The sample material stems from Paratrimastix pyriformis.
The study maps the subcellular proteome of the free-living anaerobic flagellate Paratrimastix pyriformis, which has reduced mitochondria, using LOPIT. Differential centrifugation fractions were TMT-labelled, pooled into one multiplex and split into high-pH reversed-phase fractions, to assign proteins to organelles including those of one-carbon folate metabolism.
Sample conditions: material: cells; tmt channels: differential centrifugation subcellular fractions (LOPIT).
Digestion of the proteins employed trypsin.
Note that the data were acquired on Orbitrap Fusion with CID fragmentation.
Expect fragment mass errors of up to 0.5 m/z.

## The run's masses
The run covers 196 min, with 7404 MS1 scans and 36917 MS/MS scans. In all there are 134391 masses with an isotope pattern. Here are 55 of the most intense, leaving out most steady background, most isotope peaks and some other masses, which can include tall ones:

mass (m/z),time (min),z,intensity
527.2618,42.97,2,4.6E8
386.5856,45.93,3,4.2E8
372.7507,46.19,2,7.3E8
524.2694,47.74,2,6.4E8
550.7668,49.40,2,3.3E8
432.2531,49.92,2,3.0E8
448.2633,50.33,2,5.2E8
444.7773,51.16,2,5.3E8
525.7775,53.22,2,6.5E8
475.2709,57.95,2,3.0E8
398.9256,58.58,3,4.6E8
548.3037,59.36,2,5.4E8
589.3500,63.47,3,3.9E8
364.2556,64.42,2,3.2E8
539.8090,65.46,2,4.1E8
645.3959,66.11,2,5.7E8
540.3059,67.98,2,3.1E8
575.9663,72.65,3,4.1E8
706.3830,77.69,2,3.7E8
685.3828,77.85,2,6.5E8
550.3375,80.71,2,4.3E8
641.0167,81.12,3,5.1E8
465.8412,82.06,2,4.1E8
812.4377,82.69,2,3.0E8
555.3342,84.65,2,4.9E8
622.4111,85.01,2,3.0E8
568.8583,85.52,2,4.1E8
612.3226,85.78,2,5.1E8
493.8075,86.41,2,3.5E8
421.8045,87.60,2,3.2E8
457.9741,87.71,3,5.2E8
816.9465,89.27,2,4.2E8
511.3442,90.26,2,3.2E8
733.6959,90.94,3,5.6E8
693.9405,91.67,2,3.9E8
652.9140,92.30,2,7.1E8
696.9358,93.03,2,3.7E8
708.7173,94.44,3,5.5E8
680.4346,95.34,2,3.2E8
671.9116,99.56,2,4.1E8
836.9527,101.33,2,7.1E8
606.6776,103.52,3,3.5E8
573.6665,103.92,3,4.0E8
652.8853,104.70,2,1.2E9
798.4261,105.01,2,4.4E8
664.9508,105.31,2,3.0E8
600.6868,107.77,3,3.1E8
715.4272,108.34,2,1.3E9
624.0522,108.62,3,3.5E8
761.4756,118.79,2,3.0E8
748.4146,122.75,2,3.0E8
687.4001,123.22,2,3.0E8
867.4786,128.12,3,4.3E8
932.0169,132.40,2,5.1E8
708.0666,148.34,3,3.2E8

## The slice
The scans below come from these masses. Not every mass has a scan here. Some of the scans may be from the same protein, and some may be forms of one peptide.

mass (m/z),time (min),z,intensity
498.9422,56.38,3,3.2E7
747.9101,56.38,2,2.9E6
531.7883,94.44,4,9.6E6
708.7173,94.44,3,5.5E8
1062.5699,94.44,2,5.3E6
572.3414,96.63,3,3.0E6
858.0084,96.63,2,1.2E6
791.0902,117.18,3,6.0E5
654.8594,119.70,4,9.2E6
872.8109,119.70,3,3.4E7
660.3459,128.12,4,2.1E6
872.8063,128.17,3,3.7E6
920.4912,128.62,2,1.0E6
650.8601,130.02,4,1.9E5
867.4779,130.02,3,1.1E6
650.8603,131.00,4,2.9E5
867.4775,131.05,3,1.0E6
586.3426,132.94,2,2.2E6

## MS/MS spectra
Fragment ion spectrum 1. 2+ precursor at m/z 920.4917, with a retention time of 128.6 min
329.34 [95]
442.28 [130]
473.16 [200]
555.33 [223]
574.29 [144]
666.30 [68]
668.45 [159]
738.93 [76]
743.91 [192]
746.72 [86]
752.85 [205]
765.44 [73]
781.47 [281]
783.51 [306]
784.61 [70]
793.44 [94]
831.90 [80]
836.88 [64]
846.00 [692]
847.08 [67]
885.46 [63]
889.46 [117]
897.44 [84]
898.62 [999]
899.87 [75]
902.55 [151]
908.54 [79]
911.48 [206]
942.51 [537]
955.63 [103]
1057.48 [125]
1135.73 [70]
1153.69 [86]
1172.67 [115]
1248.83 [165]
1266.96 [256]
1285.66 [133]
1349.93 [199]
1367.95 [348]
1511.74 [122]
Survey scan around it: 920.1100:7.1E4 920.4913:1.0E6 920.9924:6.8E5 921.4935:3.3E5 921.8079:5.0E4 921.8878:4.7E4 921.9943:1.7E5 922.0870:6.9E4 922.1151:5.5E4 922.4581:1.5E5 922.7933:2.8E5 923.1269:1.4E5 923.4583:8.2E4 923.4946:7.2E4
Fragment ions:
898.62,b6
846.00,b14^2
942.51,y9
1367.95,b11
783.51,b5
781.47,b13^2
1266.96,b10
555.33,b3
911.48,precursor-18^2
473.16,y4
1349.93,b11-18
1248.83,b10-18
668.45,b4
574.29,y5
1285.66,y12
442.28,b2
1057.48,y10
1511.74,y14
1172.67,y11
955.63,b7
329.34,b1
1153.69,b9
765.44,b5-18
1135.73,b9-18
784.61,b5+i
885.46,y8
Peptide matches:
* [TMT6plex]-VLLIDDGPTLTHGEM (confidence 99%)
From: Cobalamin synthesis protein P47K (PAPYR_6463, A0ABQ8UME8)

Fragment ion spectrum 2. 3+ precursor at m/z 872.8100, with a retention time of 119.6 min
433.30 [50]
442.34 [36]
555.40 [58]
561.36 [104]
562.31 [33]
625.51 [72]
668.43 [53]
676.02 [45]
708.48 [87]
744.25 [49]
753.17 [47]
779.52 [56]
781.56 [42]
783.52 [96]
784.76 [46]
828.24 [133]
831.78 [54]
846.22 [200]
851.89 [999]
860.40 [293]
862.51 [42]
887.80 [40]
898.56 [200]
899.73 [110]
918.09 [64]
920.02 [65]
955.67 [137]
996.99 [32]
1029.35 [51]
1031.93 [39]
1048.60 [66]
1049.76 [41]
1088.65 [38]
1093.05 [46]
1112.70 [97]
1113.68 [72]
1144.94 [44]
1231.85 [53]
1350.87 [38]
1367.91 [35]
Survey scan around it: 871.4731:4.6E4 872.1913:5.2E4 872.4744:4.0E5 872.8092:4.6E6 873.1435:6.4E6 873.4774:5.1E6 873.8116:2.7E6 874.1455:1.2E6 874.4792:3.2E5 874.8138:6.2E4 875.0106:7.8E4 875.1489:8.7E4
Against scan 1, the neutral mass is about 776.44 Da heavier. Recurring here: scan 1's b3, b4, b5, b6, b7, b11, b13^2 and b14^2.
Fragment ions:
851.89,y15-17^2
860.40,y15^2
846.22,b14^2
898.56,b6
955.67,b7
899.73,b6+i
561.36,y4
783.52,b5
708.48,y5
555.40,b3
779.52,y6
668.43,b4
433.30,y2
753.17,b12^2
781.56,b13^2
442.34,b2
1367.91,b11
562.31,y4+i
Peptide matches:
* [TMT6plex]-VLLIDDGPTLTHGEM[Oxidation]AFGAGK[TMT6plex] (confidence 99%)
From: Cobalamin synthesis protein P47K (PAPYR_6463, A0ABQ8UME8)

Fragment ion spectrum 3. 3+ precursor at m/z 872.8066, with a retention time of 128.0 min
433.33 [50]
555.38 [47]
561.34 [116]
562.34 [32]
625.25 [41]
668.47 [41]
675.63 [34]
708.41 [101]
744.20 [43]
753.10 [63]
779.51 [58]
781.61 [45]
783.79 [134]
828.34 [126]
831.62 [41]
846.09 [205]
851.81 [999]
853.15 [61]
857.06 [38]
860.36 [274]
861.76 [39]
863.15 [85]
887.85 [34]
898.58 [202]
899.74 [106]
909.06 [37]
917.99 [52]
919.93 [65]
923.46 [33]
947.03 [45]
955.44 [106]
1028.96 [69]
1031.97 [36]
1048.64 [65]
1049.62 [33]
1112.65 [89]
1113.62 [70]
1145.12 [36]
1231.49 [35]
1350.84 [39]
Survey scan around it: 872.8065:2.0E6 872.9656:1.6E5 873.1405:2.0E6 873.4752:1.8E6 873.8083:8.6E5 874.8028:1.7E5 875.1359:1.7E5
Same precursor as scan 2, but 8 min later. Recurring here: scan 2's b12^2, b13^2, b14^2, y2, y4, y5, y6 and y15^2.
Fragment ions:
851.81,y15-17^2
860.36,y15^2
846.09,b14^2
898.58,b6
561.34,y4
955.44,b16^2 or b7
899.74,b6+i
708.41,y5
1112.65,y9
1113.62,y9+i
753.10,b12^2
779.51,y6
433.33,y2
555.38,b3
781.61,b13^2
668.47,b4
831.62,y14^2
1350.84,y11
562.34,y4+i
Peptide matches:
* [TMT6plex]-VLLIDDGPTLTHGEM[Oxidation]AFGAGK[TMT6plex] (confidence 99%)
From: Cobalamin synthesis protein P47K (PAPYR_6463, A0ABQ8UME8)

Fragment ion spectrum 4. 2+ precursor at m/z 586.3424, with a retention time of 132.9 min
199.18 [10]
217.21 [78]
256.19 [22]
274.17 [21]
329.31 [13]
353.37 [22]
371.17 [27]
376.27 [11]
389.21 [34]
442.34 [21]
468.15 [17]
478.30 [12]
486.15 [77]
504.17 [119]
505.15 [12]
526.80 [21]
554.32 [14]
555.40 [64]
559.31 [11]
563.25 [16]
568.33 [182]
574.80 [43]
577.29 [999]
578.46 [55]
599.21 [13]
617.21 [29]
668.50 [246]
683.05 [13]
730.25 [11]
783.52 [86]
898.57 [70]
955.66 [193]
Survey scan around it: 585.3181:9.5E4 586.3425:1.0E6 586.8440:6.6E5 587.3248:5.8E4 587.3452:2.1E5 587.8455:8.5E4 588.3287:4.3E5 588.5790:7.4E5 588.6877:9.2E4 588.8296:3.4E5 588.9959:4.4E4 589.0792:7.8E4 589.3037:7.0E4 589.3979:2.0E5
Against scan 1, the neutral mass is about 668.30 Da lighter. Shared peaks include scan 1's b2, b3, b4, b5, b6 and b7. Shifted by that mass: scan 1's y8 to 217.21 (y2 here), y9 to 274.17 (y3 here), y10 to 389.21 (y4 here), y11 to 504.17 (y5 here), y12 to 617.21 (y6 here).
Fragment ions:
577.29,precursor-18^2
668.50,b4
955.66,b7
504.17,y5
783.52,b5
217.21,y2
486.15,y5-18
898.57,b6
555.40,b3
389.21,y4
617.21,y6
371.17,y4-18
256.19,y3-18
274.17,y3
442.34,b2
505.15,y5+i
Peptide matches:
* [TMT6plex]-VLLIDDGPT (confidence 99%)
From: Cobalamin synthesis protein P47K (PAPYR_6463, A0ABQ8UME8)

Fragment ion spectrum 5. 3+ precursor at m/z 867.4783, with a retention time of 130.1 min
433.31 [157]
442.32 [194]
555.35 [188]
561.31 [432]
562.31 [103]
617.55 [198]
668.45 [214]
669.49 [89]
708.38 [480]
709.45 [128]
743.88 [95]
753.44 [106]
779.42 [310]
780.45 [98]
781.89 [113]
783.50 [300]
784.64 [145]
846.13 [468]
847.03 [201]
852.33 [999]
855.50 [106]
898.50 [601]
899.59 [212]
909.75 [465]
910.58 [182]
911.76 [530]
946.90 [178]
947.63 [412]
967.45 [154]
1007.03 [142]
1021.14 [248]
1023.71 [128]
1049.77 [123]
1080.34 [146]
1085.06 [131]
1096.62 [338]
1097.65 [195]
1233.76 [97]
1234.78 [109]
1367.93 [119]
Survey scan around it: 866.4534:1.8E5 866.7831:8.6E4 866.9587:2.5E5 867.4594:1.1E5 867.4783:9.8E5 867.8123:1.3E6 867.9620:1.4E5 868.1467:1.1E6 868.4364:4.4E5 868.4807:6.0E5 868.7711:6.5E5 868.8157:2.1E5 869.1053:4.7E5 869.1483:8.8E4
Relative to scan 3, the neutral mass is about 15.98 Da lighter. The peaks in common include that scan's b4, b6, b13^2, b14^2, y2, y4, y5 and y6. Moved by the same mass, divided by the ion's charge: scan 3's y9 to 1096.62, y15^2 to 852.33.
Fragment ions:
852.33,y15^2
898.50,b6
911.76,b15^2
708.38,y5
846.13,b14^2
909.75,y16^2
561.31,y4
1096.62,y9
779.42,y6
783.50,b5
668.45,b4
899.59,b6+i
617.55,y10^2
1097.65,y9+i
442.32,b2
555.35,b3
946.90,b16^2
433.31,y2
967.45,y17^2
1080.34,y19^2
784.64,b5+i
1085.06,b19^2
709.45,y5+i
1023.71,y18^2
781.89,b13^2
562.31,y4+i
780.45,y6+i
743.88,b12-18^2
669.49,b4+i
Peptide matches:
* [TMT6plex]-VLLIDDGPTLTHGEMAFGAGK[TMT6plex] (confidence 99%)
From: Cobalamin synthesis protein P47K (PAPYR_6463, A0ABQ8UME8)

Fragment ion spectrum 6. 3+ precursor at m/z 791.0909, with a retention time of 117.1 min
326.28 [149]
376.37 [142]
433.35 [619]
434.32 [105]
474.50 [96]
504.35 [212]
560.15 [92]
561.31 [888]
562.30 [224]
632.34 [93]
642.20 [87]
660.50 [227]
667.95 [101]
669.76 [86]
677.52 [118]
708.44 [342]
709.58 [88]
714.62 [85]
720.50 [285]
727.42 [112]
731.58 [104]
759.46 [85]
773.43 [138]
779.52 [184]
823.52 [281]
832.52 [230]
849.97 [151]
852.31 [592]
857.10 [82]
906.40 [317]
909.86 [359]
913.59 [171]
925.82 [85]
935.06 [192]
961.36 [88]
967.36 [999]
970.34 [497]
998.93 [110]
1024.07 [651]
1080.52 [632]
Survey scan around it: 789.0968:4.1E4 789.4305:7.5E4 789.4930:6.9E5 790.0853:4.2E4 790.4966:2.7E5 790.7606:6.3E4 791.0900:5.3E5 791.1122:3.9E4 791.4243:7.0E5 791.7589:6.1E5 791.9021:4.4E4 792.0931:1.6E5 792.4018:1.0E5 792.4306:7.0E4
Against scan 5, the neutral mass is about 229.16 Da lighter. The peaks in common include that scan's y2, y4, y5, y6, y15^2, y16^2, y17^2 and y19^2. Moved by the same mass, divided by the ion's charge: scan 5's b3 to 326.28, b14^2 to 731.58, b16^2 to 832.52, b19^2 to 970.34.
Fragment ions:
967.36,y17^2
561.31,y4
1080.52,y19^2
433.35,y2
852.31,y15^2
970.34,b19^2
909.86,y16^2
708.44,y5
906.40,b17^2
720.50,y19^3
823.52,b8 or y14^2
832.52,b16^2
562.30,y4+i
504.35,y3
779.52,y6
326.28,b3
376.37,y1
998.93,b20^2
434.32,y2+i
731.58,b14^2
667.95,y11^2
709.58,y5+i
Peptide matches:
* VLLIDDGPTLTHGEMAFGAGK[TMT6plex] (confidence 99%)
From: Cobalamin synthesis protein P47K (PAPYR_6463, A0ABQ8UME8)

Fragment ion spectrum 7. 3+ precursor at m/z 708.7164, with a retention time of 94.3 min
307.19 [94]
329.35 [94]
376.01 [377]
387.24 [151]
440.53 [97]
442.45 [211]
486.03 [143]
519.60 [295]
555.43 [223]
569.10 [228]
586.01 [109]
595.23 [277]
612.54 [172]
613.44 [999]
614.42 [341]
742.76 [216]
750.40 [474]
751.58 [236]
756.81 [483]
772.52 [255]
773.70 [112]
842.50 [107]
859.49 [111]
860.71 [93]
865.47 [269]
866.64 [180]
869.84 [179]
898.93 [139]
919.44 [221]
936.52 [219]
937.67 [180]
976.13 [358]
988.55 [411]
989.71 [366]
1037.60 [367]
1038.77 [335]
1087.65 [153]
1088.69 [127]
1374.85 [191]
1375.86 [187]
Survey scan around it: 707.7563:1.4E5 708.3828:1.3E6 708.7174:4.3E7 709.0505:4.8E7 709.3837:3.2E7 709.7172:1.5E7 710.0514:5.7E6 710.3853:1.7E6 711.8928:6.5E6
Fragment ions:
613.44,y5
756.81,y13^2 or b12^2
750.40,y6
988.55,b7
376.01,y6^2
1037.60,y9
614.42,y5+i
519.60,y9^2
865.47,y7
772.52,b5
751.58,y6+i
569.10,y10^2
555.43,b3
919.44,b15^2 or y8-17
936.52,y8
442.45,b2
1374.85,b11
1375.86,b11+i
866.64,y7+i
869.84,b14^2
612.54,b4
1087.65,b8
387.24,y3
898.93,y16^2
1088.69,b8+i
773.70,b5+i
859.49,b6
586.01,b9-18^2
329.35,b1
Peptide matches:
* [TMT6plex]-VILGC[Carbamidomethyl]SEVTADHPEVIR (confidence 99%)
From: Cobalamin synthesis protein P47K (PAPYR_6463, A0ABQ8UME8)

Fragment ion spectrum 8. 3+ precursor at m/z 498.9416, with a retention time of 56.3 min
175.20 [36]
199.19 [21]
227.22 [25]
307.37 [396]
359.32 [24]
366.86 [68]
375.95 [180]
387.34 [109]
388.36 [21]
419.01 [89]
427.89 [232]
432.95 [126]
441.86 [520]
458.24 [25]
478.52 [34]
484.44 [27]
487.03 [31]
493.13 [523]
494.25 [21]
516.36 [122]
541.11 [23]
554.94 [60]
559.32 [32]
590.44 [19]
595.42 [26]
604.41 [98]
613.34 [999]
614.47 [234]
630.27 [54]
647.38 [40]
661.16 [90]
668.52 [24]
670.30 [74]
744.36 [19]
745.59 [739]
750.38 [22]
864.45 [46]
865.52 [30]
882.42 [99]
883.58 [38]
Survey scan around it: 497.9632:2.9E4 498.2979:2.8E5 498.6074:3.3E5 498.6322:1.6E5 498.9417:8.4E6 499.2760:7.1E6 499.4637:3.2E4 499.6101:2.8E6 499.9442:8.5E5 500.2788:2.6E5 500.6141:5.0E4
Against scan 7, this peptide measures about 629.32 Da lighter. Shared peaks include scan 7's y3, y5, y6 and y6^2. Shifted by that mass, divided by the ion's charge: scan 7's b7 to 359.32 (b1 here), b8 to 458.24 (b2 here), b11 to 745.59 (b5 here), b14^2 to 554.94 (b8^2 here).
Fragment ions:
613.34,y5
745.59,b5
493.13,precursor-18^3
441.86,b6^2
307.37,y5^2
614.47,y5+i
375.95,y6^2
432.95,b6-18^2 or y7^2
516.36,y4
387.34,y3
882.42,b6
604.41,b9^2
661.16,b10^2
366.86,y6-18^2
554.94,b8^2
630.27,b4
864.45,b6-18
883.58,b6+i
175.20,y1
559.32,b3
458.24,b2
359.32,b1
750.38,y6
388.36,y3+i
Peptide matches:
* [TMT6plex]-EVTADHPEVIR (confidence 99%)
From: Cobalamin synthesis protein P47K (PAPYR_6463, A0ABQ8UME8)

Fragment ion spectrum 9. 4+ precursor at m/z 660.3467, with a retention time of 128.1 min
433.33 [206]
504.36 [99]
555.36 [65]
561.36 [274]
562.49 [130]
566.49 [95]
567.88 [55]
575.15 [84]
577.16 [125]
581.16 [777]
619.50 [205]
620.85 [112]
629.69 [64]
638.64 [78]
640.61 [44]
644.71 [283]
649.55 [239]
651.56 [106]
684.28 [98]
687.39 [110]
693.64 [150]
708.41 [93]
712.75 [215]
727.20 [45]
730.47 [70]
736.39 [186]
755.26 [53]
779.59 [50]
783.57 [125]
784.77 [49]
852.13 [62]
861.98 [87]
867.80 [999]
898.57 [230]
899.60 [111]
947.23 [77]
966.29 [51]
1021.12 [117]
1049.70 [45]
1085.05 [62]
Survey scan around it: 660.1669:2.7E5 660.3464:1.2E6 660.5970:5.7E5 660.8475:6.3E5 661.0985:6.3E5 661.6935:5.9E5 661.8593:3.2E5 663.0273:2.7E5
Fragment ions:
581.16,y15^3
561.36,y4
898.57,b6
433.33,y2
619.50,y16^3
562.49,y4+i
783.57,b5
899.60,b6+i
504.36,y3
684.28,b11^2
708.41,y5
861.98,y15-18^2
555.36,b3
567.88,y9^2
966.29,b16^2
779.59,y6
784.77,b5+i
640.61,a4
Peptide matches:
* [TMT6plex]-VLLIDDGPTLTHGEMAFGAGK[TMT6plex] plus a calcium ion in place of two protons (+37.947 Da), site not determined (confidence 40%)
From: Cobalamin synthesis protein P47K (PAPYR_6463, A0ABQ8UME8), if the peptide is right

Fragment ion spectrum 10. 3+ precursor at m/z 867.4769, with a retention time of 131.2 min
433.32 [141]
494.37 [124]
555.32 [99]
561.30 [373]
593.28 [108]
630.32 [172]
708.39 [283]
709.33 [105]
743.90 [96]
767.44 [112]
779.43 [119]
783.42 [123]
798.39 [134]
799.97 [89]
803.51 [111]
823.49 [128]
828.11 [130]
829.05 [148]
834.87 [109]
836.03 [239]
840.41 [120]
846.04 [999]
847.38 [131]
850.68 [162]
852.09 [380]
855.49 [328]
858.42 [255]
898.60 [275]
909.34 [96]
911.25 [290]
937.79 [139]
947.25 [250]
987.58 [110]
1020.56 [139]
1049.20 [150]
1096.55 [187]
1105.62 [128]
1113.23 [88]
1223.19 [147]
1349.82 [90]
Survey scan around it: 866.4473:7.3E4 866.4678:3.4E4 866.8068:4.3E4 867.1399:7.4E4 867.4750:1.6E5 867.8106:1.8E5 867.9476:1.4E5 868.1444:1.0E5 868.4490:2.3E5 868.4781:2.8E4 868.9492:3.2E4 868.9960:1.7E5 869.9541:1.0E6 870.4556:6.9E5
Same precursor as scan 5. Recurring here: scan 5's b16^2, y2, y4, y5, y6, y9, y15^2 and y16^2.
Fragment ions:
846.04,b14^2
852.09,y15^2
561.30,y4
708.39,y5
898.60,b6
947.25,b16^2
1096.55,y9
1049.20,b18^2
433.32,y2
1020.56,b17^2
823.49,y14^2
783.42,b5
779.43,y6
709.33,y5+i
555.32,b3
909.34,y16^2
743.90,b12-18^2
1349.82,b11-18
1113.23,b20^2
Peptide matches:
* [TMT6plex]-VLLIDDGPTLTHGEMAFGAGK[TMT6plex] (confidence 99%)
From: Cobalamin synthesis protein P47K (PAPYR_6463, A0ABQ8UME8)

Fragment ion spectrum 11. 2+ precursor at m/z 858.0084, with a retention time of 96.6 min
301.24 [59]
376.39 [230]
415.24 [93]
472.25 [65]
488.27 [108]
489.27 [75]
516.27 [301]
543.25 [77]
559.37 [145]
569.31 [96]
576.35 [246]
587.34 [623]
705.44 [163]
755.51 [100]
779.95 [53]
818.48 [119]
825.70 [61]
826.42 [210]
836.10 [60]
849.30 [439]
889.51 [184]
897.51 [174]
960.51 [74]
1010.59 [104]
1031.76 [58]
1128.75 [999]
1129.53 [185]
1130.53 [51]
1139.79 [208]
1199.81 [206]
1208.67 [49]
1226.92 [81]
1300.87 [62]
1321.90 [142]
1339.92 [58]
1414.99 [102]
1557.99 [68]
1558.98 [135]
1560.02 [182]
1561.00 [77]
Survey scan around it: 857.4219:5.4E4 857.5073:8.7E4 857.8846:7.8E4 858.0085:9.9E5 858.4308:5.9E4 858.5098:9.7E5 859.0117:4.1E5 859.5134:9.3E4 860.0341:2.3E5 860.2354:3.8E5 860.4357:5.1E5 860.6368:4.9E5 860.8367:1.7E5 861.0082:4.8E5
Fragment ions:
1128.75,y9
587.34,b4
849.30,precursor-18^2
516.27,b3
576.35,y3
376.39,y1
826.42,b7
1139.79,b10
1199.81,y10
889.51,y6
897.51,b8
705.44,y4
559.37,a4 or y3-17
1321.90,b12-18
818.48,y5
488.27,a3
1010.59,b9
1414.99,y12
755.51,b6
569.31,b4-18
415.24,b2
960.51,y7
1300.87,y11
301.24,b1
1339.92,b12
1031.76,y8
1208.67,b11-18
Peptide matches:
* [TMT6plex]-ANTAPAAAIESIK[TMT6plex] (confidence 99%)
From: Cobalamin synthesis protein P47K (PAPYR_6463, A0ABQ8UME8)

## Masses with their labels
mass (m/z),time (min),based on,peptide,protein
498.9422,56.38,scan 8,[TMT6plex]-EVTADHPEVIR,Cobalamin synthesis protein P47K (A0ABQ8UME8)
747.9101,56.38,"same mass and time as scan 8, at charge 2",[TMT6plex]-EVTADHPEVIR,Cobalamin synthesis protein P47K (A0ABQ8UME8)
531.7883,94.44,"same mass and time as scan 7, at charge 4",[TMT6plex]-VILGC[Carbamidomethyl]SEVTADHPEVIR,Cobalamin synthesis protein P47K (A0ABQ8UME8)
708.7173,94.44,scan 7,[TMT6plex]-VILGC[Carbamidomethyl]SEVTADHPEVIR,Cobalamin synthesis protein P47K (A0ABQ8UME8)
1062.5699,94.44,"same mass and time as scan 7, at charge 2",[TMT6plex]-VILGC[Carbamidomethyl]SEVTADHPEVIR,Cobalamin synthesis protein P47K (A0ABQ8UME8)
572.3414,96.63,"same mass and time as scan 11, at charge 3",[TMT6plex]-ANTAPAAAIESIK[TMT6plex],Cobalamin synthesis protein P47K (A0ABQ8UME8)
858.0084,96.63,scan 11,[TMT6plex]-ANTAPAAAIESIK[TMT6plex],Cobalamin synthesis protein P47K (A0ABQ8UME8)
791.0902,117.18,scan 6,VLLIDDGPTLTHGEMAFGAGK[TMT6plex],Cobalamin synthesis protein P47K (A0ABQ8UME8)
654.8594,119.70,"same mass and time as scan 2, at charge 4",[TMT6plex]-VLLIDDGPTLTHGEM[Oxidation]AFGAGK[TMT6plex],Cobalamin synthesis protein P47K (A0ABQ8UME8)
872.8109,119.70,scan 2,[TMT6plex]-VLLIDDGPTLTHGEM[Oxidation]AFGAGK[TMT6plex],Cobalamin synthesis protein P47K (A0ABQ8UME8)
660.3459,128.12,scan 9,"[TMT6plex]-VLLIDDGPTLTHGEMAFGAGK[TMT6plex], carrying a calcium ion in place of two protons (+37.947 Da) at an undetermined site (only a guess)","Cobalamin synthesis protein P47K (A0ABQ8UME8), if the peptide is right"
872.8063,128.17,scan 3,[TMT6plex]-VLLIDDGPTLTHGEM[Oxidation]AFGAGK[TMT6plex],Cobalamin synthesis protein P47K (A0ABQ8UME8)
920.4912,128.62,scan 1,[TMT6plex]-VLLIDDGPTLTHGEM,Cobalamin synthesis protein P47K (A0ABQ8UME8)
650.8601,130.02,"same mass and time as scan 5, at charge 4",[TMT6plex]-VLLIDDGPTLTHGEMAFGAGK[TMT6plex],Cobalamin synthesis protein P47K (A0ABQ8UME8)
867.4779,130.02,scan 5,[TMT6plex]-VLLIDDGPTLTHGEMAFGAGK[TMT6plex],Cobalamin synthesis protein P47K (A0ABQ8UME8)
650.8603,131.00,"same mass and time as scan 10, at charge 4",[TMT6plex]-VLLIDDGPTLTHGEMAFGAGK[TMT6plex],Cobalamin synthesis protein P47K (A0ABQ8UME8)
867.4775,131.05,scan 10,[TMT6plex]-VLLIDDGPTLTHGEMAFGAGK[TMT6plex],Cobalamin synthesis protein P47K (A0ABQ8UME8)
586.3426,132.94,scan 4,[TMT6plex]-VLLIDDGPT,Cobalamin synthesis protein P47K (A0ABQ8UME8)

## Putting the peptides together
- Scans 1, 2, 3, 4, 5, 6, 7, 8, 10 and 11: 6 peptides of Cobalamin synthesis protein P47K (PAPYR_6463, A0ABQ8UME8). These scans cover residues 832-844, 856-872 and 876-896 of its 1007 residues. Scan 9 may belong here too.